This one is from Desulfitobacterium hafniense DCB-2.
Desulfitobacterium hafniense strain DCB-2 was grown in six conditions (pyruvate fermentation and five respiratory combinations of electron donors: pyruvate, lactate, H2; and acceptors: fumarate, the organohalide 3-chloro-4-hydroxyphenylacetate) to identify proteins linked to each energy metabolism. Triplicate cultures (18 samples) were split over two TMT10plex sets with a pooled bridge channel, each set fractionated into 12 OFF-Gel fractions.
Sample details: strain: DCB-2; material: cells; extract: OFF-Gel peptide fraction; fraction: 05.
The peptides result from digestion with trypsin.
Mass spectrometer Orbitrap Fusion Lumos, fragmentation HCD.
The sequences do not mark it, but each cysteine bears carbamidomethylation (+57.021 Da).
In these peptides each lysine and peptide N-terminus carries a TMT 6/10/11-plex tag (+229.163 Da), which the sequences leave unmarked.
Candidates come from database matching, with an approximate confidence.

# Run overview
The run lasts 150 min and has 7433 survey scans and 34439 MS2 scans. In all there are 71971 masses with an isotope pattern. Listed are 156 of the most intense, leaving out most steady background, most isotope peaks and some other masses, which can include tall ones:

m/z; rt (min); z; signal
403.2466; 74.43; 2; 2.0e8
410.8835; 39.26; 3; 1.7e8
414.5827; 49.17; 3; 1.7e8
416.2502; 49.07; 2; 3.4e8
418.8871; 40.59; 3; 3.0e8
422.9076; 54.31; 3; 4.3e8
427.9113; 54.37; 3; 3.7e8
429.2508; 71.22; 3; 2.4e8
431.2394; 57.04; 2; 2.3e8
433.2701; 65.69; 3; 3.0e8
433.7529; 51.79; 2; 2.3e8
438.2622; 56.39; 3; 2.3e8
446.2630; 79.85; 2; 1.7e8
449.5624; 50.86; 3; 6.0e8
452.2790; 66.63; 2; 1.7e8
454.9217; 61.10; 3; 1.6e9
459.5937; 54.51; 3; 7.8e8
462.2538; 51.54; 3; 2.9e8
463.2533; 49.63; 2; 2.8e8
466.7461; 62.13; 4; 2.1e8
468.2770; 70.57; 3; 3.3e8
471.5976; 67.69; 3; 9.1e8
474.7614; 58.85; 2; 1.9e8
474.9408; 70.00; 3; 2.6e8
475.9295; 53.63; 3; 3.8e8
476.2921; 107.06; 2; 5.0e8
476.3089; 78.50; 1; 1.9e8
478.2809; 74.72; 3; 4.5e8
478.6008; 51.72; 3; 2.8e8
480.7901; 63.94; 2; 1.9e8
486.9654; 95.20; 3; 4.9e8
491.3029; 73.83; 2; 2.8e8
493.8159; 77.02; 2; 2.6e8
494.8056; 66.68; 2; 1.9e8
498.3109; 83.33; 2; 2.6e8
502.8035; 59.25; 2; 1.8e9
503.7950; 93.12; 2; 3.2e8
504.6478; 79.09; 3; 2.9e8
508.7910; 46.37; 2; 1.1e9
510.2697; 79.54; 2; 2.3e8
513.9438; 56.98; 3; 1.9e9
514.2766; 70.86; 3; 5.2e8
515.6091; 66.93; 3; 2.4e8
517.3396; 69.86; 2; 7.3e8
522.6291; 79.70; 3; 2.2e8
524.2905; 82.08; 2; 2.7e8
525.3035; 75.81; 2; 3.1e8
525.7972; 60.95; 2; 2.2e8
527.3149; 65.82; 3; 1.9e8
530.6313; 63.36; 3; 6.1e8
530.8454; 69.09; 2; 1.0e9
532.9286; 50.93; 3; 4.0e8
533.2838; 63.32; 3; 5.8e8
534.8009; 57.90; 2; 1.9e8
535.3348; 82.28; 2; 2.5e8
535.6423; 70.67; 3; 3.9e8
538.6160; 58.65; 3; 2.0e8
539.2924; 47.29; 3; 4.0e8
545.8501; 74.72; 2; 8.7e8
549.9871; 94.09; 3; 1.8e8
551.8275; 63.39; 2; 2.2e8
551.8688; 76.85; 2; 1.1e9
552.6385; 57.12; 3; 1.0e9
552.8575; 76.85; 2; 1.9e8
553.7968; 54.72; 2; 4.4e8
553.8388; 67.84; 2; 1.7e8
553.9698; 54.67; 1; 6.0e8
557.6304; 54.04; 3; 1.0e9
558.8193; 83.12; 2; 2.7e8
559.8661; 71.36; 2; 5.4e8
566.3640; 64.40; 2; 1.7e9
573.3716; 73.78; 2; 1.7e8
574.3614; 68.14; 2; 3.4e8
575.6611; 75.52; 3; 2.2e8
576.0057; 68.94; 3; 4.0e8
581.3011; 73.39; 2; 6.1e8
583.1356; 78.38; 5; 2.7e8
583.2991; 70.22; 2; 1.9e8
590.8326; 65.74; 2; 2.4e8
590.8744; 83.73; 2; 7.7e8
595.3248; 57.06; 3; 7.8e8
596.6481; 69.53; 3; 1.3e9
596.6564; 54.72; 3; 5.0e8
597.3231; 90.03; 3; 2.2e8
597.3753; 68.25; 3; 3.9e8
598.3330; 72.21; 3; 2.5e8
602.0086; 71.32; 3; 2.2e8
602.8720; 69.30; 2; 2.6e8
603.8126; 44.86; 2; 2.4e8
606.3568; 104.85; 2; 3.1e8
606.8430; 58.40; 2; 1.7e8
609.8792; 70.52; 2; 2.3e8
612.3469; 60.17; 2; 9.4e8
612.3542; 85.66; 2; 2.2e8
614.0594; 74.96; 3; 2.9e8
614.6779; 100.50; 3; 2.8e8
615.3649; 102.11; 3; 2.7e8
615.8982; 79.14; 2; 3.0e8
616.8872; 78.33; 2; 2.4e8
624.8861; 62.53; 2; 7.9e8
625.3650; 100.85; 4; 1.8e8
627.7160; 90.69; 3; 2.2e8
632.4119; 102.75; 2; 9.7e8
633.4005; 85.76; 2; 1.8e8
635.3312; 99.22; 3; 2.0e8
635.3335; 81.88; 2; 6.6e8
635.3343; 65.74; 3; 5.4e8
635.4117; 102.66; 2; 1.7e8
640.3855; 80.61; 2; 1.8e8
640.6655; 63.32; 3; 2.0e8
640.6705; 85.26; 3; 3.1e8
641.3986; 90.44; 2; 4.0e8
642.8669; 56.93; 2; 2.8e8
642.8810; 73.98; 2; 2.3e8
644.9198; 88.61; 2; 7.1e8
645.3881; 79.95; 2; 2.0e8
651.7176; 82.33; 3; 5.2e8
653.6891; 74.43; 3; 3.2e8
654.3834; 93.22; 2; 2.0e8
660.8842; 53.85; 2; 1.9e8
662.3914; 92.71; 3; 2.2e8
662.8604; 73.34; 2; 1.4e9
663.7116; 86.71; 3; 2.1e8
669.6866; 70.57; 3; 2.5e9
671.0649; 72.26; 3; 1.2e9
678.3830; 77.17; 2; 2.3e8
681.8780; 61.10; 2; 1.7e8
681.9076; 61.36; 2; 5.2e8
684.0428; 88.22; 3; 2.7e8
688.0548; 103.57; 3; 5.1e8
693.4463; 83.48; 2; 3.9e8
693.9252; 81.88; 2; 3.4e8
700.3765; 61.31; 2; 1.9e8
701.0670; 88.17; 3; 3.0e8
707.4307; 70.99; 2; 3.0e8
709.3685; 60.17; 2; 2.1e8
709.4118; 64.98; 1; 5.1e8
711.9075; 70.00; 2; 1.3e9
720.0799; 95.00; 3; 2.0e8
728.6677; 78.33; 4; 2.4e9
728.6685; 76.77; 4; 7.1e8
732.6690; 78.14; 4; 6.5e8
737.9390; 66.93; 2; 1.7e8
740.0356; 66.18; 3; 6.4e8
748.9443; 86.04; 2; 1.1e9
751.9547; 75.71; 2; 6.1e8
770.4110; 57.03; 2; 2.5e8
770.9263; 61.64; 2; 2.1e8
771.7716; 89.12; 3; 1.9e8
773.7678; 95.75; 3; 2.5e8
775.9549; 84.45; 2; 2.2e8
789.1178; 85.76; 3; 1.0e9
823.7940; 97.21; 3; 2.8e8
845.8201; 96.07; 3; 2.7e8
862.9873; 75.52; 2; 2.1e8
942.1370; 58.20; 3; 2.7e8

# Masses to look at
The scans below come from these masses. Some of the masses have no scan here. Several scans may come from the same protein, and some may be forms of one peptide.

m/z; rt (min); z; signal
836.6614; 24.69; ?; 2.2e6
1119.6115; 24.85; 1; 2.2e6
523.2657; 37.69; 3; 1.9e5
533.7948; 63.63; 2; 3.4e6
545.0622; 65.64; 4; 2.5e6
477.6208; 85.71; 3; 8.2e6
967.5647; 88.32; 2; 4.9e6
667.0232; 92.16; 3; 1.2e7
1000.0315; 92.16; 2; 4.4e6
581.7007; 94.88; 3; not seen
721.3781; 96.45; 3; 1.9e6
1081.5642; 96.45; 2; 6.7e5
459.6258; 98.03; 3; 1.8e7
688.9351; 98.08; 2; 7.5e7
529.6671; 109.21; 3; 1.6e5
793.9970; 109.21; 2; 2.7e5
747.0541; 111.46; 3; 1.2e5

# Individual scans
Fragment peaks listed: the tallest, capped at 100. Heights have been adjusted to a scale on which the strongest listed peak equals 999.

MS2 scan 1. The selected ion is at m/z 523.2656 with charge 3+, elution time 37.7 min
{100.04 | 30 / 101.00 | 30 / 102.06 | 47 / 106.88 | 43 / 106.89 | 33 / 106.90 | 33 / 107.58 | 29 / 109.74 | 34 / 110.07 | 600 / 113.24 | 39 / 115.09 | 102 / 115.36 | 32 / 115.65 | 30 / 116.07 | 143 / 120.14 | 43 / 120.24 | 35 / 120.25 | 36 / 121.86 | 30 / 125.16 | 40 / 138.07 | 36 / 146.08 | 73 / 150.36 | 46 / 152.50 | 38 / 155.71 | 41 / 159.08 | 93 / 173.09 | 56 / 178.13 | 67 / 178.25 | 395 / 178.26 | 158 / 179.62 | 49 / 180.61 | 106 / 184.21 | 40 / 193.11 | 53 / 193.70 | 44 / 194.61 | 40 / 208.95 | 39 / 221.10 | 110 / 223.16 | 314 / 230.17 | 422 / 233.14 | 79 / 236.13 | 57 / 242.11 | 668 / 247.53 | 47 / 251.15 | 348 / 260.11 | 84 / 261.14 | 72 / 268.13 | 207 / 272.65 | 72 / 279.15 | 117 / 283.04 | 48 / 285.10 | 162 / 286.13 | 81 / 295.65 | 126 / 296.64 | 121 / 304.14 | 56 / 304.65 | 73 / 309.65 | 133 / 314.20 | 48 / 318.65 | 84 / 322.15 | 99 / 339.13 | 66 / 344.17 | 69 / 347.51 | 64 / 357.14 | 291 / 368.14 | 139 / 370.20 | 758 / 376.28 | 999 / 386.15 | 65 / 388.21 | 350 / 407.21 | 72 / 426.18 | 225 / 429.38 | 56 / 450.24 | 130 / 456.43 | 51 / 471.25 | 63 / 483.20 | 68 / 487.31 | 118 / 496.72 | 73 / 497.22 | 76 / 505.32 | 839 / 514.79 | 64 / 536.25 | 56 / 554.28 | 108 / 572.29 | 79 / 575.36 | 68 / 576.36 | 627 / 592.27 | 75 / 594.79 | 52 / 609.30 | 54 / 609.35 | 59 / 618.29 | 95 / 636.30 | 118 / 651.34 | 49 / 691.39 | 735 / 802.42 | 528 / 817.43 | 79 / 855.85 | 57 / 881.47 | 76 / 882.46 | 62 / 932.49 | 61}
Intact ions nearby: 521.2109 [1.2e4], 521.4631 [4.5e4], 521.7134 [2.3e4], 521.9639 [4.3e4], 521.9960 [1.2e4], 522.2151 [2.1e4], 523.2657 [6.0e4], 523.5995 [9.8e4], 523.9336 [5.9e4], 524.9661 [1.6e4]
Ion assignments: no assignments
Likeliest peptide: no peptide assigned

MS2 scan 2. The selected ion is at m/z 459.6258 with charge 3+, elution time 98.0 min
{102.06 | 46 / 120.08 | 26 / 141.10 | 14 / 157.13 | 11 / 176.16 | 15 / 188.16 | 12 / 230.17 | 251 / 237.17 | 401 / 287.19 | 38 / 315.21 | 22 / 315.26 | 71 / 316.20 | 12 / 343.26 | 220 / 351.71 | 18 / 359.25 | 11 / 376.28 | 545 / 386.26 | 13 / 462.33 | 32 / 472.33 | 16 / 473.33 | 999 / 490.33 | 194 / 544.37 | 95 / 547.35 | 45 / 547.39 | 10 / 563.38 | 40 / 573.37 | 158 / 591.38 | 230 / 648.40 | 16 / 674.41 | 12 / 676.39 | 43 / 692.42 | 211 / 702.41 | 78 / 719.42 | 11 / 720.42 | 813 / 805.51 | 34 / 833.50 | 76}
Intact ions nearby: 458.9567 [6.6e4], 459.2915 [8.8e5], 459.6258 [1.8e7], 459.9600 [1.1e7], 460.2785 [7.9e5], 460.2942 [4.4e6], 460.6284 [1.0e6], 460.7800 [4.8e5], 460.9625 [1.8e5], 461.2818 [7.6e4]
Ion assignments:
immonium E: 102.06
immonium F: 120.08
whole tag: 230.17
y2++: 237.17
a1+: 315.26
b1+: 343.26
y1-NH3+: 359.25
y1+: 376.28
a2+: 462.33
y2+: 473.33
b2+: 490.33
y3+: 544.37
a3+: 563.38
b3-H2O+: 573.37
b3+: 591.38
a4+: 692.42
b4-H2O+: 702.41
b4+: 720.42
a5+: 805.51
b5+: 833.50
Likeliest peptide: LFTEIAPK
Chance of being right: 99%
Close rivals: none in contention
From: Large ribosomal subunit protein bL17 (rplQ, B8G1Z5)

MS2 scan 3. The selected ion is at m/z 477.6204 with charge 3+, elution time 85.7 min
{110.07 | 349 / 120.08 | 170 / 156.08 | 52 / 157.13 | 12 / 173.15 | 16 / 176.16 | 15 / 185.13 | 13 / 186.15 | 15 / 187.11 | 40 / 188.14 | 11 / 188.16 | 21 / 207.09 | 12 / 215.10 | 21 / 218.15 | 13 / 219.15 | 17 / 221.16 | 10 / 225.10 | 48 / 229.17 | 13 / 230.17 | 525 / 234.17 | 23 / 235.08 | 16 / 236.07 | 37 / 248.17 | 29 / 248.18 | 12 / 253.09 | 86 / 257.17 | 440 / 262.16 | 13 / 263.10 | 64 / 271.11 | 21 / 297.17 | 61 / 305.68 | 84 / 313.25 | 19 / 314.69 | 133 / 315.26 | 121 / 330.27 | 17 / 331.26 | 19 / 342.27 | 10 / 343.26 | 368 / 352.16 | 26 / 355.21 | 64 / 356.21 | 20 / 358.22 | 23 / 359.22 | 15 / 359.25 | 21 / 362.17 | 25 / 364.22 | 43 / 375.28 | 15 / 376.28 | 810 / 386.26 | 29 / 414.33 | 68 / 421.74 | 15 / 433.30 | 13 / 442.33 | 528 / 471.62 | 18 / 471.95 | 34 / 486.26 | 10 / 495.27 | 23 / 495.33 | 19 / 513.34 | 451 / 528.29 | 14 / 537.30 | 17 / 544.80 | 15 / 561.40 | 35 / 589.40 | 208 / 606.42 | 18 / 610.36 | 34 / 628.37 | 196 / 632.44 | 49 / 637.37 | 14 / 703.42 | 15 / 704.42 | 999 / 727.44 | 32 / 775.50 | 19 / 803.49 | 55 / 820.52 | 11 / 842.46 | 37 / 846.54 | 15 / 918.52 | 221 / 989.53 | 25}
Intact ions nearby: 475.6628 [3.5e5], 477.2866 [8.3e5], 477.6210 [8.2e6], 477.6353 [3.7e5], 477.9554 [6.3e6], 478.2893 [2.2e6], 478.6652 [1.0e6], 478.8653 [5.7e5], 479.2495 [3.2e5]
Ion assignments:
immonium H: 110.07
immonium F: 120.08
int. DV-CO: 187.11
int. DV: 215.10
int. DH-CO: 225.10
whole tag: 230.17
int. DH: 253.09
y2++: 257.17
int. FD: 263.10
y3-H2O++: 305.68
y3++: 314.69
a1+: 315.26
b1+: 343.26
int. VDH: 352.16
y4-H2O++: 355.21
y1-NH3+: 359.25
int. VFD: 362.17
y4++: 364.22
y1+: 376.28
a2+: 414.33
y5++: 421.74
b2+: 442.33
parent-H2O+++: 471.62
y6-H2O++: 486.26
y6++: 495.27
y2-H2O+: 495.33
y2+: 513.34
b7++: 528.29
y7++: 544.80
a3+: 561.40
b3+: 589.40
y3-H2O+: 610.36
y3+: 628.37
b4+: 704.42
y4+: 727.44
a5+: 775.50
b5+: 803.49
y5+: 842.46
b6+: 918.52
y6+: 989.53
Likeliest peptide: LVFDVDHK
Chance of being right: 99%
Close rivals: none in contention
From: Signal transduction histidine kinase, LytS (Dhaf_2452, B8FU66)

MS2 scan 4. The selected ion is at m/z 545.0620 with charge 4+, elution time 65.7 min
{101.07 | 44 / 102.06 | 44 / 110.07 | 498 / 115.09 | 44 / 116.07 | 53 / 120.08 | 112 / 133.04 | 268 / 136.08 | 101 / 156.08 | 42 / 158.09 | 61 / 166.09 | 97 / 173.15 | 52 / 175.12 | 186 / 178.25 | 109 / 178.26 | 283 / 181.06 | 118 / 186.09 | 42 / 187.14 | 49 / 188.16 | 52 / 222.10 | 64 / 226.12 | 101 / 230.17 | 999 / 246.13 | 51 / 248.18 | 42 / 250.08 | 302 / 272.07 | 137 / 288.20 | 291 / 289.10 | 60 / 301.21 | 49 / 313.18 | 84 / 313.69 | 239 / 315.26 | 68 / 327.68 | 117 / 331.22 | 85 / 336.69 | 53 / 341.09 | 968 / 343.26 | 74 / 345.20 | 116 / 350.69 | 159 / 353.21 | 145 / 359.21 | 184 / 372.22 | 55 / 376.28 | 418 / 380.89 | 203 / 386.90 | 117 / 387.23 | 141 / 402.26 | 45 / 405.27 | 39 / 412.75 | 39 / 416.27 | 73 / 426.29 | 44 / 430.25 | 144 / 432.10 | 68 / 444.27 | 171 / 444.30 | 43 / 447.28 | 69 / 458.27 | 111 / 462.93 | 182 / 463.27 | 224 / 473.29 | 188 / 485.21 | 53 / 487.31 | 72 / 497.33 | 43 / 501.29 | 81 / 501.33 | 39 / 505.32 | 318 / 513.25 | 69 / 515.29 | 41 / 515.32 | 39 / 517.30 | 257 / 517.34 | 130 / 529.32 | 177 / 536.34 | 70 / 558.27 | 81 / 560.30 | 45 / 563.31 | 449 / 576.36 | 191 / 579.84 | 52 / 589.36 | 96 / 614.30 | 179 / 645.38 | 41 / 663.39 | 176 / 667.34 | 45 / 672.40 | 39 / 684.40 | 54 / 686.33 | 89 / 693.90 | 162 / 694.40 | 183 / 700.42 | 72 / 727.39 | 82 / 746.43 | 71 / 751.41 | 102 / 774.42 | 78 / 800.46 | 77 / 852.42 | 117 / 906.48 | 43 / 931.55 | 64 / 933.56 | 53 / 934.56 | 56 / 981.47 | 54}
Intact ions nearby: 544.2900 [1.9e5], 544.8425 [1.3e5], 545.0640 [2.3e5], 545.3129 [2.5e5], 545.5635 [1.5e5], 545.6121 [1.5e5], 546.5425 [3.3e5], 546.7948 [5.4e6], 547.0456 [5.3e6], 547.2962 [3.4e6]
Ion assignments:
immonium Q: 101.07
immonium E: 102.06
immonium H: 110.07
immonium F: 120.08
whole tag: 230.17
b1+: 301.21
b4++: 350.69
b5+++: 353.21
y1+: 376.28
b6+++: 386.90
b6+++ 13C: 387.23
b8+++: 462.93
b8+++ 13C: 463.27
y2-H2O+: 487.31
y2+: 505.32
b5++: 529.32
b3+: 563.31
y3+: 576.36
b6++: 579.84
y4-H2O+: 645.38
y4+: 663.39
b8++: 693.90
b8++ 13C: 694.40
y5-NH3+: 774.42
y6+: 906.48
Likeliest peptide: AFDHKTLDQSAEK
Chance of being right: 99%
Close rivals: none in contention
From: Small ribosomal subunit protein uS10 (rpsJ, B8G1W5)

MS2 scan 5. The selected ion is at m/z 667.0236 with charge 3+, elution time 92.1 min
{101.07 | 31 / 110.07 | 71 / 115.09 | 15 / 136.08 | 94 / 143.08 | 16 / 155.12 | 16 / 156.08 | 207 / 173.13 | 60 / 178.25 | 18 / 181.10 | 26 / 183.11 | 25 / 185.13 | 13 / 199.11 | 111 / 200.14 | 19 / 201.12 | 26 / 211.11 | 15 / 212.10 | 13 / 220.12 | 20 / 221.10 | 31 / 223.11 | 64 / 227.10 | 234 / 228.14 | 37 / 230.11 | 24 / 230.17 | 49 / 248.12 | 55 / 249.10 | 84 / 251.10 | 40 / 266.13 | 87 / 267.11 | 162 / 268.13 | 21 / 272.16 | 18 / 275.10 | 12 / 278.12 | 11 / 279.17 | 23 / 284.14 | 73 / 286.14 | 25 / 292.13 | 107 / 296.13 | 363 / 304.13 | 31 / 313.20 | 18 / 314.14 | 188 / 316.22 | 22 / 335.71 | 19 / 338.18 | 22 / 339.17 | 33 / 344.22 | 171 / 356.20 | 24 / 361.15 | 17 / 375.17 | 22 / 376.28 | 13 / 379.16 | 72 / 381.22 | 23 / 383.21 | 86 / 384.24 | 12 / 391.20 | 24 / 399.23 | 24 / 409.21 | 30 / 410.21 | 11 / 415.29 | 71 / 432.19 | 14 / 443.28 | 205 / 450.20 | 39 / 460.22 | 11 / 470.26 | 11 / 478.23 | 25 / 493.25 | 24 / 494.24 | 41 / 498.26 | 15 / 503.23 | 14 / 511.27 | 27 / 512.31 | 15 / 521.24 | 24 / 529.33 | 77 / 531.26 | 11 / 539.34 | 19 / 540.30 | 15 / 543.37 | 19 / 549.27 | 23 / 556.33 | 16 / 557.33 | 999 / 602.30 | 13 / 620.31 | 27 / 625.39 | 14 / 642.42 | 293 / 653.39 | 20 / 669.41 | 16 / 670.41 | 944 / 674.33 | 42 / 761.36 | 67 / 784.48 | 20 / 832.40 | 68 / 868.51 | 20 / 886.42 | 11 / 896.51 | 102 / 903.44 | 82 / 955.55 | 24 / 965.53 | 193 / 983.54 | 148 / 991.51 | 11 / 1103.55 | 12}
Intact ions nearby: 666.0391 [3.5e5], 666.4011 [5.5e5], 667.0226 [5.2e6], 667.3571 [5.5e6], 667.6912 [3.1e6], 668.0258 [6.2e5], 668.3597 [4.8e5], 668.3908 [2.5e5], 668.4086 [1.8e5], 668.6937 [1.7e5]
Ion assignments:
immonium Q: 101.07
immonium H: 110.07
int. AA-CO: 115.09
immonium Y: 136.08
int. AA: 143.08
y1+: 156.08
int. SI-CO: 173.13
int. SI-H2O: 183.11
int. IA: 185.13
int. PE-CO: 199.11
int. NI-CO: 200.14
int. SI: 201.12
int. AAS-H2O: 212.10
int. SY-CO: 223.11
int. PE: 227.10
int. NI: 228.14
int. AAS: 230.11
whole tag: 230.17
int. SY: 251.10
y2-H2O+: 266.13
y2-NH3+: 267.11
int. SIA: 272.16
y2+: 284.14
int. YQ: 292.13
int. PES-H2O: 296.13
int. PES: 314.14
a1+: 316.22
b1+: 344.22
int. QVQ: 356.20
int. SYQ-H2O: 361.15
int. SYQ: 379.16
y3+: 383.21
int. YQV: 391.20
a2+: 415.29
b2+: 443.28
int. ASYQ: 450.20
int. SYQV: 478.23
y4-H2O+: 493.25
y4-NH3+: 494.24
int. PESIA: 498.26
y4+: 511.27
a3+: 529.33
b3-NH3+: 540.30
b3+: 557.33
a4+: 642.42
b4-NH3+: 653.39
b4+: 670.41
y5+: 674.33
y6+: 761.36
y7+: 832.40
a6+: 868.51
y8-NH3+: 886.42
b6+: 896.51
y8+: 903.44
a7+: 955.55
b7-H2O+: 965.53
b7+: 983.54
y10+: 1103.55
Likeliest peptide: NVNIPESIAASYQVQH
Chance of being right: 99%
Close rivals: none in contention
From: NMT1/THI5 like domain protein (Dhaf_2659, B8FW73)

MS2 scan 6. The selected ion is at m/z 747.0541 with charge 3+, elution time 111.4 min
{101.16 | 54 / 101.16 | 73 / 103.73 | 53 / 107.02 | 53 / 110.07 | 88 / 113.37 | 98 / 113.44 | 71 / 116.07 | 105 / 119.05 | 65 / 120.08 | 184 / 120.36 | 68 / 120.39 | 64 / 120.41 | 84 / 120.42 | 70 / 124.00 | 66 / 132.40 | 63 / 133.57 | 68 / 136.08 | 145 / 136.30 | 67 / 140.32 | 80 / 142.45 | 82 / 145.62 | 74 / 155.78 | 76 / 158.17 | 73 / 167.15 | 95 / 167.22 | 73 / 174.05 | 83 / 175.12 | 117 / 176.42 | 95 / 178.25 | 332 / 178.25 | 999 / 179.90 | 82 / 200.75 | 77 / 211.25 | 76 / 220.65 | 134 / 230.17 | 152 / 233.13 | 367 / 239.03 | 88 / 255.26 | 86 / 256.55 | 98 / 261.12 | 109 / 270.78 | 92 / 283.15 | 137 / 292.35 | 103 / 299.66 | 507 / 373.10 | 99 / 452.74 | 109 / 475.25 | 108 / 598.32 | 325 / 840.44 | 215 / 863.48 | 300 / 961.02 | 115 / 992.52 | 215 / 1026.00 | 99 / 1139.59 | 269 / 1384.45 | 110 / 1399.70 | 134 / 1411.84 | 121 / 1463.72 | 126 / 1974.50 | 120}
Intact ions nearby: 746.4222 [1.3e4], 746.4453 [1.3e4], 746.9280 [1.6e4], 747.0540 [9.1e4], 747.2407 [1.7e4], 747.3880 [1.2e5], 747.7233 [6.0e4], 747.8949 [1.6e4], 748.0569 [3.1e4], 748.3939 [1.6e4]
Ion assignments:
immonium H: 110.07
immonium F: 120.08
immonium Y: 136.08
y1+: 175.12
whole tag: 230.17
b3++: 299.66
b3+: 598.32
b5+: 840.44
y7+: 863.48
y8+: 992.52
y9+: 1139.59
y11+: 1399.70
Likeliest peptide: TH[Oxidation]NLEPYFESFINNLR
Chance of being right: 40%
Close rivals: anything else (prob. 60%)
From: Keratin, type II cytoskeletal 1 (KRT1, P04264, Homo sapiens) (or a close relative), a common contaminant, if the peptide is right

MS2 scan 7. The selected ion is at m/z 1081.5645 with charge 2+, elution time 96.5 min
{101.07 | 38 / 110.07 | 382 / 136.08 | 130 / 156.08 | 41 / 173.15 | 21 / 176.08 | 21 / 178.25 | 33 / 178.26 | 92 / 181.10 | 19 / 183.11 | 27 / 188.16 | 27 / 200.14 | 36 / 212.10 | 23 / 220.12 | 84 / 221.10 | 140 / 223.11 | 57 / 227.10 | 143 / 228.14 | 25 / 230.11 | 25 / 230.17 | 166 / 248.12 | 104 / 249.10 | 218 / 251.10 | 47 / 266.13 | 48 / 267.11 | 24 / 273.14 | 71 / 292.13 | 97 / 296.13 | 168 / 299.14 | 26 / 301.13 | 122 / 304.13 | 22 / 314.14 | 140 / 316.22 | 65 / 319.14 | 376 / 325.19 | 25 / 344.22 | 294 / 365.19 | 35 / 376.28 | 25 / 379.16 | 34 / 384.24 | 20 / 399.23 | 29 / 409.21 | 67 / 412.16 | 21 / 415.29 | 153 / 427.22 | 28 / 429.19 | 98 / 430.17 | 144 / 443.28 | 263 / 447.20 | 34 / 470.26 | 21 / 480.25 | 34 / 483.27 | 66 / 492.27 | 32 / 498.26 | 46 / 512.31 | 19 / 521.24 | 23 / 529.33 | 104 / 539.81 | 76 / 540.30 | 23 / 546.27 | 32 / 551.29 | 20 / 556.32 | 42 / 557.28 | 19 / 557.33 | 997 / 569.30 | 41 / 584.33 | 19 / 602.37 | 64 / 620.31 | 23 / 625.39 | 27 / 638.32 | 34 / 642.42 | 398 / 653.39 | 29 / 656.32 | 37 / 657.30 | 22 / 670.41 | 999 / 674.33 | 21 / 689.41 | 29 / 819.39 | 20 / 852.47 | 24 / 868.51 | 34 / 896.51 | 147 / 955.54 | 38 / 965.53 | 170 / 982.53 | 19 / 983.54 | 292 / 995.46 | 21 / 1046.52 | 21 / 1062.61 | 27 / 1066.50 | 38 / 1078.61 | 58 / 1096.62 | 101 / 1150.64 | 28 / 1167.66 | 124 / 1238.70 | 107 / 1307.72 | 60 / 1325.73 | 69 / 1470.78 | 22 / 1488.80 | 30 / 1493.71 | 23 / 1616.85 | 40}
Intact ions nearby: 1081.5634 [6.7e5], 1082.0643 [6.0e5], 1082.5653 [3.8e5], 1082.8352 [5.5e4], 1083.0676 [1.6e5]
Relative to scan 5, this peptide measures about 163.07 Da heavier. Shared peaks include scan 5's b1+, b2+, b3+, b4+, b6+ and b7+. Moved by the same mass: that scan's y1+ to 319.14 (y2+ here), y2+ to 447.20 (y3+ here), y3+ to 546.27 (y4+ here), y4+ to 674.33 (y5+ here), y7+ to 995.46 (y8+ here).
Ion assignments:
immonium Q: 101.07
immonium H: 110.07
immonium Y: 136.08
int. NI-CO: 200.14
int. AAS-H2O: 212.10
int. SY-CO: 223.11
int. PE: 227.10
int. NI: 228.14
int. AAS: 230.11
whole tag: 230.17
int. SY: 251.10
int. QH: 266.13
int. YQ: 292.13
int. PES-H2O: 296.13
y2-H2O+: 301.13
int. PES: 314.14
a1+: 316.22
y2+: 319.14
int. NIP: 325.19
b1+: 344.22
int. VQH: 365.19
int. SYQ: 379.16
a2+: 415.29
int. IPES: 427.22
y3-H2O+: 429.19
y3-NH3+: 430.17
b2+: 443.28
y3+: 447.20
int. PESIA: 498.26
a3+: 529.33
b3-NH3+: 540.30
y4+: 546.27
b3+: 557.33
int. PESIAA: 569.30
a4+: 642.42
b4-NH3+: 653.39
y5-NH3+: 657.30
b4+: 670.41
y5+: 674.33
a6+: 868.51
b6+: 896.51
a7+: 955.54
b7-H2O+: 965.53
b7+: 983.54
y8+: 995.46
y9+: 1066.50
b8-H2O+: 1078.61
b8+: 1096.62
b9-NH3+: 1150.64
b9+: 1167.66
b10+: 1238.70
b11-H2O+: 1307.72
b11+: 1325.73
b12-H2O+: 1470.78
b12+: 1488.80
b13+: 1616.85
Likeliest peptide: NVNIPESIAASYQVQHY
Chance of being right: 99%
Close rivals: none in contention
From: NMT1/THI5 like domain protein (Dhaf_2659, B8FW73)

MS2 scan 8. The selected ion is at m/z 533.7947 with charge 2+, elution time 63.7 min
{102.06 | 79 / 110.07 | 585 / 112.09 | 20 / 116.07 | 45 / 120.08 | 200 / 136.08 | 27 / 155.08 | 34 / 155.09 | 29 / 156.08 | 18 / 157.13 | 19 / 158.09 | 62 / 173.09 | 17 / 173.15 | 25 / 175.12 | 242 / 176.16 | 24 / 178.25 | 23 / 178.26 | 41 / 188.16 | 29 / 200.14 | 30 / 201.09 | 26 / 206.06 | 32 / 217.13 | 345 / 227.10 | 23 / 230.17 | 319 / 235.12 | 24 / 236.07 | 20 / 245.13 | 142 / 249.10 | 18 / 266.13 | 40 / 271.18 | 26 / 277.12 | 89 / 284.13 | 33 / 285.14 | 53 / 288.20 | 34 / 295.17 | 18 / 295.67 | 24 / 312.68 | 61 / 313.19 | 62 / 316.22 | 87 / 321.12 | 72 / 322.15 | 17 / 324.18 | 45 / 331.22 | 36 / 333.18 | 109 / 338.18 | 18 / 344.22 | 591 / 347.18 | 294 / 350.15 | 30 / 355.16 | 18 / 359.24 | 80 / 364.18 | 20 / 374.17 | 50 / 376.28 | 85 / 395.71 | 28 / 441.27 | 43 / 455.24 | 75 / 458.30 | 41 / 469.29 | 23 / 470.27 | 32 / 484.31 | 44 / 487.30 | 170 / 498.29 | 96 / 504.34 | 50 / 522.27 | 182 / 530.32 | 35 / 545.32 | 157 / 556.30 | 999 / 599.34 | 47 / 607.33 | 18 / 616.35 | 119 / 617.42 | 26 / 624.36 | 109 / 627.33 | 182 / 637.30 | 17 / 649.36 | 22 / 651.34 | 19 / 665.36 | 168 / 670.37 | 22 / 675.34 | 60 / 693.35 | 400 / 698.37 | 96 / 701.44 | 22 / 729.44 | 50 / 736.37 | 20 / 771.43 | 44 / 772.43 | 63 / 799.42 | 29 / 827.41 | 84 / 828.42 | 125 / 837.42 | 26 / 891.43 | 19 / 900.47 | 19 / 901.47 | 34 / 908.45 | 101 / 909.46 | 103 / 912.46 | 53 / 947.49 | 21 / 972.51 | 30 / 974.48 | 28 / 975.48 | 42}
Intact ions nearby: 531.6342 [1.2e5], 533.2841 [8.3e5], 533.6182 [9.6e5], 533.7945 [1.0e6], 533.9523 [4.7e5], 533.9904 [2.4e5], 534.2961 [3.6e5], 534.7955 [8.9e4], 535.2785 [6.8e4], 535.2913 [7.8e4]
Ion assignments:
immonium R-NH3: 112.09
y1-NH3+: 158.09
y1+: 175.12
whole tag: 230.17
y2-NH3+: 321.12
b1+: 331.22
y4+: 522.27
b3+: 545.32
b4+: 616.35
y5+: 637.30
a5+: 701.44
b5+: 729.44
y6+: 736.37
Likeliest peptide: TVDALM[Dioxidation]R
Chance of being right: 40%
Close rivals: anything else (prob. 60%)
From: Small ribosomal subunit protein uS10 (rpsJ, B8G1W5), if the peptide is right

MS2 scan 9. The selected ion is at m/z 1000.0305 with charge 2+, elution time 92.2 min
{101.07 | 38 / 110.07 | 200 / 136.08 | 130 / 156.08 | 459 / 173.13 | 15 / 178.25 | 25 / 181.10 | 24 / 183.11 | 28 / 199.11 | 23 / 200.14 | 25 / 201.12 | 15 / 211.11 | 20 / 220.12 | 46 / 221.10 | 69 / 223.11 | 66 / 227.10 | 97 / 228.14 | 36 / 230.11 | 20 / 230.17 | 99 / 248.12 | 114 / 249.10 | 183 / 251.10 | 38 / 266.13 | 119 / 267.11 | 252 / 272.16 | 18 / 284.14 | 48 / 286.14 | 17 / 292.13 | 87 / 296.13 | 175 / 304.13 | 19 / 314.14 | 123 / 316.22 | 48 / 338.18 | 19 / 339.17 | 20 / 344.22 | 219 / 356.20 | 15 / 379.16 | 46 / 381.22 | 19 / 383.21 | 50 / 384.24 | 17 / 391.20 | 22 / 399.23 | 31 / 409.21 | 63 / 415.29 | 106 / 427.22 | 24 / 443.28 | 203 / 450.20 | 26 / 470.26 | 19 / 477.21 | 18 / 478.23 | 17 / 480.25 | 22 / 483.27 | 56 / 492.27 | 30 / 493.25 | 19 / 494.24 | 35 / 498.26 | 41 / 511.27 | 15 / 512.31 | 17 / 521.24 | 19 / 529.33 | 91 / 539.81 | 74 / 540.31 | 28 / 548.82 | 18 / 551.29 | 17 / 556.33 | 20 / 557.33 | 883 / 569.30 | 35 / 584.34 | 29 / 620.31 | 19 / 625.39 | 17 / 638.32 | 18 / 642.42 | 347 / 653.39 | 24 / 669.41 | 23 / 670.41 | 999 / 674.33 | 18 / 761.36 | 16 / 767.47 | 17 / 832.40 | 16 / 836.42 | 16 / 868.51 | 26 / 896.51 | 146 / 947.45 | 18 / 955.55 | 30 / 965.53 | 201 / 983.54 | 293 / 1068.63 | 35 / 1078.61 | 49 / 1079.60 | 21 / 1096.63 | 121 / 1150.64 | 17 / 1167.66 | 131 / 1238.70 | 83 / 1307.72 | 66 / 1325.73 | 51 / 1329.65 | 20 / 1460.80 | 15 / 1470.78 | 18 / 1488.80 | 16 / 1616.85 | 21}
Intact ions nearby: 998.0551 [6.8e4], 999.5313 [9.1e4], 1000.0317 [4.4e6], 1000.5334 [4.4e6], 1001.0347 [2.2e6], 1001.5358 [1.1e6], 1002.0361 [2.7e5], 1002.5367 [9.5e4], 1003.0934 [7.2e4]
Same neutral mass as scan 5, at another charge and at about the same time. Recurring here: that scan's b7+, y1+, y2+, y3+, y4+, y5+, y6+ and y7+.
Ion assignments:
immonium Q: 101.07
immonium H: 110.07
immonium Y: 136.08
y1+: 156.08
int. SI-CO: 173.13
int. SI-H2O: 183.11
int. PE-CO: 199.11
int. NI-CO: 200.14
int. SI: 201.12
int. SY-CO: 223.11
int. PE: 227.10
int. NI: 228.14
int. AAS: 230.11
whole tag: 230.17
int. SY: 251.10
y2-H2O+: 266.13
y2-NH3+: 267.11
int. SIA: 272.16
y2+: 284.14
int. YQ: 292.13
int. PES-H2O: 296.13
int. PES: 314.14
a1+: 316.22
b1+: 344.22
int. QVQ: 356.20
int. SYQ: 379.16
y3+: 383.21
int. YQV: 391.20
a2+: 415.29
int. IPES: 427.22
b2+: 443.28
int. ASYQ: 450.20
int. SYQV: 478.23
y4-H2O+: 493.25
y4-NH3+: 494.24
int. PESIA: 498.26
y4+: 511.27
a3+: 529.33
b3-NH3+: 540.31
b3+: 557.33
int. PESIAA: 569.30
a4+: 642.42
b4-NH3+: 653.39
b4+: 670.41
y5+: 674.33
y6+: 761.36
b5+: 767.47
y7+: 832.40
a6+: 868.51
b6+: 896.51
a7+: 955.55
b7-H2O+: 965.53
b7+: 983.54
a8+: 1068.63
b8-H2O+: 1078.61
b8-NH3+: 1079.60
b8+: 1096.63
b9-NH3+: 1150.64
b9+: 1167.66
b10+: 1238.70
b11-H2O+: 1307.72
b11+: 1325.73
y12+: 1329.65
a12+: 1460.80
b12-H2O+: 1470.78
b12+: 1488.80
b13+: 1616.85
Likeliest peptide: NVNIPESIAASYQVQH
Chance of being right: 99%
Close rivals: none in contention
From: NMT1/THI5 like domain protein (Dhaf_2659, B8FW73)

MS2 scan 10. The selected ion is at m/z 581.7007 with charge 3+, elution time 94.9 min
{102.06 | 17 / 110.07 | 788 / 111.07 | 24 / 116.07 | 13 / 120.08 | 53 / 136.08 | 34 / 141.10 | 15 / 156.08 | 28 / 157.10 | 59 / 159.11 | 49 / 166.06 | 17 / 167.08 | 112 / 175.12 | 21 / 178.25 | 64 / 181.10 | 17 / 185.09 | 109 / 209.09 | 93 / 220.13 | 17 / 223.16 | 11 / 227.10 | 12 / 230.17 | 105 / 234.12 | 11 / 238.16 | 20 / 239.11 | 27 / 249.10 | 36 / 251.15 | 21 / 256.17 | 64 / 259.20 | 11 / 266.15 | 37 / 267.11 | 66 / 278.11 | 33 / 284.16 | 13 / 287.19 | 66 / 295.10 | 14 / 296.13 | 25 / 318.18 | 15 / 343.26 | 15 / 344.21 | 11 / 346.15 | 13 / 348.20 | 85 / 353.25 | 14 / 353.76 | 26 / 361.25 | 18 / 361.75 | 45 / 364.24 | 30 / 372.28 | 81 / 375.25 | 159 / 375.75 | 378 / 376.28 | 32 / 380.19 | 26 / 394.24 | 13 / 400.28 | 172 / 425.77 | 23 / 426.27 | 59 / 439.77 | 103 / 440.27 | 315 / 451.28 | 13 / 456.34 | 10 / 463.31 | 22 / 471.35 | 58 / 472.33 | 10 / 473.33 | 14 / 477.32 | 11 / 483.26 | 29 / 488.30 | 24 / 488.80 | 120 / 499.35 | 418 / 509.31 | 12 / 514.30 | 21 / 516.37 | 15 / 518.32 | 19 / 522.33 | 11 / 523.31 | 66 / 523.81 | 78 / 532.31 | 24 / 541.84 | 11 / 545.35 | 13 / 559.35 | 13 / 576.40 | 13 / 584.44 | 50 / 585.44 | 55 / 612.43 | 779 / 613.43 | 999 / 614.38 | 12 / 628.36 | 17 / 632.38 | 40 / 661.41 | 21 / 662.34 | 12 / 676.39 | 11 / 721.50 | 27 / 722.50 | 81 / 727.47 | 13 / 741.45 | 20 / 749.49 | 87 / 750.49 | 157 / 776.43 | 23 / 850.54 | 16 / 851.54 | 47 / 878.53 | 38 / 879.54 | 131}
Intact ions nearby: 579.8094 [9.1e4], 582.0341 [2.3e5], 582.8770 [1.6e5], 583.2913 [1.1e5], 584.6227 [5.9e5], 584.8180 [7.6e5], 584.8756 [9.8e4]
Ion assignments:
immonium E: 102.06
y2-H2O++: 223.16
whole tag: 230.17
b4++: 364.24
y1+: 376.28
y2+: 463.31
b6++: 477.32
b7++: 541.84
b9-NH3++: 632.38
y4+: 661.41
b4+: 727.47
Likeliest peptide: RLIDILEPTSK
Chance of being right: 95%
Close rivals: none in contention
From: Small ribosomal subunit protein uS10 (rpsJ, B8G1W5)

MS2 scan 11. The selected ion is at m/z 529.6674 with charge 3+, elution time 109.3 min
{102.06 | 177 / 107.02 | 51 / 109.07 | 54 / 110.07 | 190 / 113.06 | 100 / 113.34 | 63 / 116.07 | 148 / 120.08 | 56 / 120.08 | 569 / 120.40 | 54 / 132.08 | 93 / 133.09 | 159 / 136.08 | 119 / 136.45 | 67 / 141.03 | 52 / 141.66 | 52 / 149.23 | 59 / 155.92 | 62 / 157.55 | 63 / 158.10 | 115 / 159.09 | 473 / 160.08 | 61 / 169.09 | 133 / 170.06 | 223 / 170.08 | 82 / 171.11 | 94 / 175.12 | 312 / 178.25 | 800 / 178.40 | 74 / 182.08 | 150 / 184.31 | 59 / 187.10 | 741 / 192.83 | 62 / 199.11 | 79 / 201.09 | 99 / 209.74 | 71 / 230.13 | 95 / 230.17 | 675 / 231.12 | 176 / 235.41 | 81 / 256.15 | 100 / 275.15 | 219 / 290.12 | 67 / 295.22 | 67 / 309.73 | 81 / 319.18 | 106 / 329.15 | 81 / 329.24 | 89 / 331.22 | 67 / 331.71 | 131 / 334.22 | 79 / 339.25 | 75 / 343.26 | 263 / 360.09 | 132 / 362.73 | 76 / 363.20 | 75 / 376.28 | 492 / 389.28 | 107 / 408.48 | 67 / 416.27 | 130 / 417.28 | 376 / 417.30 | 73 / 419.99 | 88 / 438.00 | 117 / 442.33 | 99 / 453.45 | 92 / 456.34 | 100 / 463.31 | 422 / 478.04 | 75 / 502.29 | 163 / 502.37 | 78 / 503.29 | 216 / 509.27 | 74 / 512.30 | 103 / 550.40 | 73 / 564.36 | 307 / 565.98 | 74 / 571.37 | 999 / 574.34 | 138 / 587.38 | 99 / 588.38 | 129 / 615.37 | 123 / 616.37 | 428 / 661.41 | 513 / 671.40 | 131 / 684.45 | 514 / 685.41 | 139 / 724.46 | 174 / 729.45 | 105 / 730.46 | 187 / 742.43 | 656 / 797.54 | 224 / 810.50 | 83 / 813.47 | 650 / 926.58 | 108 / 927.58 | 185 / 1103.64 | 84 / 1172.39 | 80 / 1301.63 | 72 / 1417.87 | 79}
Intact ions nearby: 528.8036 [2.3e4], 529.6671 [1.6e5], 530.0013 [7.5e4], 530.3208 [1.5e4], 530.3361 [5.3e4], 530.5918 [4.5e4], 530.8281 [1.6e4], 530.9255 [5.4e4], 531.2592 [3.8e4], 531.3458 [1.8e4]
Compared with scan 10, this peptide measures about 156.10 Da lighter. Shared peaks include scan 10's y1+, y2+ and y4+. Shifted by that mass: that scan's b4+ to 571.37 (b3+ here).
Ion assignments:
immonium E: 102.06
whole tag: 230.17
b1+: 343.26
y1+: 376.28
b2+: 456.34
y2+: 463.31
y3+: 564.36
b3+: 571.37
y4+: 661.41
b4+: 684.45
b5+: 797.54
b6+: 926.58
Likeliest peptide: LIDILEPTSK
Chance of being right: 99%
Close rivals: none in contention
From: Small ribosomal subunit protein uS10 (rpsJ, B8G1W5)

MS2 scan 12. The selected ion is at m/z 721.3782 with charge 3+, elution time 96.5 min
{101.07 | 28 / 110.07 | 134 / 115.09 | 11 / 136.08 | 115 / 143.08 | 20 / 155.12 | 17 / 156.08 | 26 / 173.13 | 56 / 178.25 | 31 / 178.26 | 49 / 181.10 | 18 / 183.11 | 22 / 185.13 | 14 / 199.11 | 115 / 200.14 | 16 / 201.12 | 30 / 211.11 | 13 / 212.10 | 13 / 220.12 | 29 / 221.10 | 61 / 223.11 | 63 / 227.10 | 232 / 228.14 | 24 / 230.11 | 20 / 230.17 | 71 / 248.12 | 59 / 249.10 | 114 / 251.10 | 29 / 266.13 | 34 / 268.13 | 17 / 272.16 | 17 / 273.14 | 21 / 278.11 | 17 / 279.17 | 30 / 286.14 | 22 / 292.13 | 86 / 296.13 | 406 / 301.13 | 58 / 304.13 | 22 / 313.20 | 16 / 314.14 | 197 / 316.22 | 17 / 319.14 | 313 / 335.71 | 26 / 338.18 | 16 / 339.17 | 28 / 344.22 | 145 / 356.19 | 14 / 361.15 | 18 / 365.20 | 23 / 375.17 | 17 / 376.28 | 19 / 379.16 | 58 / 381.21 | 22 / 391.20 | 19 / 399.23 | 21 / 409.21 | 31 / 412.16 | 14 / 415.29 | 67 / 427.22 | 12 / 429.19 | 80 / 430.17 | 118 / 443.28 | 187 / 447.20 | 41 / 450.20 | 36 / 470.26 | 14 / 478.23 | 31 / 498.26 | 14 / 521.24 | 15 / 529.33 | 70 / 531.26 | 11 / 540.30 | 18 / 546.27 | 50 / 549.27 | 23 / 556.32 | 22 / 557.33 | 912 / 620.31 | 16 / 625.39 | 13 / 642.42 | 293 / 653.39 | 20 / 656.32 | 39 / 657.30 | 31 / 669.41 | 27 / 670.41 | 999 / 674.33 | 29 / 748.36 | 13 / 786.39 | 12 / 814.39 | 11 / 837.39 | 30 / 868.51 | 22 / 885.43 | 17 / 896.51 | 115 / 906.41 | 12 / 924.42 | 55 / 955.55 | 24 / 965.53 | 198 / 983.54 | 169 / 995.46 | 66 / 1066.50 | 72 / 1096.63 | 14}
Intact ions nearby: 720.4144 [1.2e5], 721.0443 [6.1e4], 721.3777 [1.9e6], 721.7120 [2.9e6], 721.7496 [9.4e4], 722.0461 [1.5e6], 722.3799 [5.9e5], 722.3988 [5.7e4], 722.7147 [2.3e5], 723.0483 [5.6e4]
Same neutral mass as scan 7, in a different charge state and at about the same time. Recurring here: that scan's b7+, b8+, y2+, y3+, y4+, y5+, y8+ and y9+.
Ion assignments:
immonium Q: 101.07
immonium H: 110.07
int. AA-CO: 115.09
immonium Y: 136.08
int. AA: 143.08
int. SI-CO: 173.13
int. SI-H2O: 183.11
int. IA: 185.13
int. PE-CO: 199.11
int. NI-CO: 200.14
int. SI: 201.12
int. AAS-H2O: 212.10
int. SY-CO: 223.11
int. PE: 227.10
int. NI: 228.14
int. AAS: 230.11
whole tag: 230.17
int. SY: 251.10
int. QH: 266.13
int. SIA: 272.16
int. YQ: 292.13
int. PES-H2O: 296.13
y2-H2O+: 301.13
int. PES: 314.14
a1+: 316.22
y2+: 319.14
b1+: 344.22
int. QVQ: 356.19
int. SYQ-H2O: 361.15
int. VQH: 365.20
int. SYQ: 379.16
int. YQV: 391.20
a2+: 415.29
int. IPES: 427.22
y3-H2O+: 429.19
y3-NH3+: 430.17
b2+: 443.28
y3+: 447.20
int. ASYQ: 450.20
int. SYQV: 478.23
int. PESIA: 498.26
a3+: 529.33
b3-NH3+: 540.30
y4+: 546.27
b3+: 557.33
a4+: 642.42
b4-NH3+: 653.39
y5-NH3+: 657.30
b4+: 670.41
y5+: 674.33
y6+: 837.39
a6+: 868.51
b6+: 896.51
y7-H2O+: 906.41
y7+: 924.42
a7+: 955.55
b7-H2O+: 965.53
b7+: 983.54
y8+: 995.46
y9+: 1066.50
b8+: 1096.63
Likeliest peptide: NVNIPESIAASYQVQHY
Chance of being right: 99%
Close rivals: none in contention
From: NMT1/THI5 like domain protein (Dhaf_2659, B8FW73)

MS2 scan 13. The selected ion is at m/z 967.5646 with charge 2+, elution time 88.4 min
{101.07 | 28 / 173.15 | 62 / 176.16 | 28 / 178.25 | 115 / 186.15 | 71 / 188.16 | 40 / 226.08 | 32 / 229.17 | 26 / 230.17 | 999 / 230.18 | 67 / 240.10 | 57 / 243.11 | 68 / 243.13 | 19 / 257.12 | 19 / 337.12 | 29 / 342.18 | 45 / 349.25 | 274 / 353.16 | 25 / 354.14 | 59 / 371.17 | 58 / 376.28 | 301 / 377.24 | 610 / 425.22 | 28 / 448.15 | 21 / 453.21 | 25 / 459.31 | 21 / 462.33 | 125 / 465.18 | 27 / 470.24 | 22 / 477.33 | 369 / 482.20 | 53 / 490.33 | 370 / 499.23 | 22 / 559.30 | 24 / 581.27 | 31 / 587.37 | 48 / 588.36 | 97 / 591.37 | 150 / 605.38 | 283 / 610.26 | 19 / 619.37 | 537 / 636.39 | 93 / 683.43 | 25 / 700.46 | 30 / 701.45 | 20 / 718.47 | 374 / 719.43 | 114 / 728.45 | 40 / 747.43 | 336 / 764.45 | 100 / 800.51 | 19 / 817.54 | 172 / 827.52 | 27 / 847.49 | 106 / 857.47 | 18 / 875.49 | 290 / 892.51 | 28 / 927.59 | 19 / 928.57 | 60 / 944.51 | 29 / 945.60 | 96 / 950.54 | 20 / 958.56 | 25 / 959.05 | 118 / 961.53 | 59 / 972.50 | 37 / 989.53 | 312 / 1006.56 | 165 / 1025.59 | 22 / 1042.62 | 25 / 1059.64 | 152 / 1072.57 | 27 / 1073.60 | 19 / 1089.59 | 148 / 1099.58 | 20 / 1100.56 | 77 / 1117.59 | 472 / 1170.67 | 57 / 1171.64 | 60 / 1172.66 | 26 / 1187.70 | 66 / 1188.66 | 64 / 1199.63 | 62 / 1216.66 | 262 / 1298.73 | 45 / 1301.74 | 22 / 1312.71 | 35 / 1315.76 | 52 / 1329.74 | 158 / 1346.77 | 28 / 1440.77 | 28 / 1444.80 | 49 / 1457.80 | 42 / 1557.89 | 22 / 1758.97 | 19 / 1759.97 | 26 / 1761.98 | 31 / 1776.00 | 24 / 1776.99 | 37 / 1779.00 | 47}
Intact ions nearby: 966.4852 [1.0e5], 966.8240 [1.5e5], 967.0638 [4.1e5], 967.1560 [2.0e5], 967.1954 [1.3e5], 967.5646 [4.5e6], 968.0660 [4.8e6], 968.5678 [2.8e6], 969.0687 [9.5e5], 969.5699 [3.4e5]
Ion assignments:
immonium Q: 101.07
whole tag: 230.17
int. QN: 243.11
int. LE: 243.13
int. QQ: 257.12
int. NQV: 342.18
a1+: 349.25
int. QQN: 371.17
y1+: 376.28
b1+: 377.24
y2-H2O+: 459.31
a2+: 462.33
int. QNQV: 470.24
y2+: 477.33
b2+: 490.33
int. QQNQ: 499.23
y3-H2O+: 587.37
y3-NH3+: 588.36
a3+: 591.37
y3+: 605.38
b3+: 619.37
y4-H2O+: 700.46
y4-NH3+: 701.45
y4+: 718.47
a4+: 719.43
b4+: 747.43
y5-NH3+: 800.51
y5+: 817.54
a5+: 847.49
b5-H2O+: 857.47
b5+: 875.49
y6-H2O+: 927.59
y6-NH3+: 928.57
y6+: 945.60
parent-H2O++: 958.56
parent-NH3++: 959.05
a6+: 961.53
b6-NH3+: 972.50
b6+: 989.53
y7-NH3+: 1042.62
y7+: 1059.64
a7+: 1089.59
b7-H2O+: 1099.58
b7-NH3+: 1100.56
b7+: 1117.59
y8-NH3+: 1170.67
y8+: 1187.70
a8+: 1188.66
b8-NH3+: 1199.63
b8+: 1216.66
y9-NH3+: 1298.73
a9+: 1301.74
b9-NH3+: 1312.71
y9+: 1315.76
b9+: 1329.74
b10-NH3+: 1440.77
y10+: 1444.80
b10+: 1457.80
y11+: 1557.89
Likeliest peptide: FLEQQNQVLQTK
Chance of being right: 99%
Close rivals: none in contention
From: Keratin, type II cytoskeletal 1 (KRT1, P04264, Homo sapiens) (or a close relative), a common contaminant

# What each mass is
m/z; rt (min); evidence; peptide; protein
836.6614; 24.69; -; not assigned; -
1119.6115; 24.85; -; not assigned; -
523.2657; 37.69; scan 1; not assigned; -
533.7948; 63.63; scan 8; TVDALM[Dioxidation]R (only a guess); rpsJ, if the peptide is right
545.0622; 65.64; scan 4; AFDHKTLDQSAEK; rpsJ
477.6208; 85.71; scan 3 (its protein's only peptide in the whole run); LVFDVDHK; Signal transduction histidine kinase, LytS (B8FU66) (rests on one peptide)
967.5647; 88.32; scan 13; FLEQQNQVLQTK; KRT1 of Homo sapiens (or a close relative), a contaminant
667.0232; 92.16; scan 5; NVNIPESIAASYQVQH; NMT1/THI5 like domain protein (B8FW73)
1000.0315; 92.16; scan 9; NVNIPESIAASYQVQH; NMT1/THI5 like domain protein (B8FW73)
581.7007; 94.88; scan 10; RLIDILEPTSK; rpsJ
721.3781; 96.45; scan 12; NVNIPESIAASYQVQHY; NMT1/THI5 like domain protein (B8FW73)
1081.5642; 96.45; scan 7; NVNIPESIAASYQVQHY; NMT1/THI5 like domain protein (B8FW73)
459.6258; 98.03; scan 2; LFTEIAPK; rplQ
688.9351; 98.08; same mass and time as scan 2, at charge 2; LFTEIAPK; rplQ
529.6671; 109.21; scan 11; LIDILEPTSK; rpsJ
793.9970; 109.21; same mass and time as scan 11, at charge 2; LIDILEPTSK; rpsJ
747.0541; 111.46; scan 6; TH[Oxidation]NLEPYFESFINNLR (only a guess); KRT1 of Homo sapiens (or a close relative), a contaminant, if the peptide is right

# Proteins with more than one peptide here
- Scans 4, 10 and 11: 3 peptides of Small ribosomal subunit protein uS10 (rpsJ, B8G1W5). These scans cover residues 12-24 and 72-82 of its 102 residues. Scan 8 may belong here too.
- Scans 5, 7, 9 and 12: 2 peptides of NMT1/THI5 like domain protein (Dhaf_2659, B8FW73). These scans cover residues 269-285 of its 324 residues.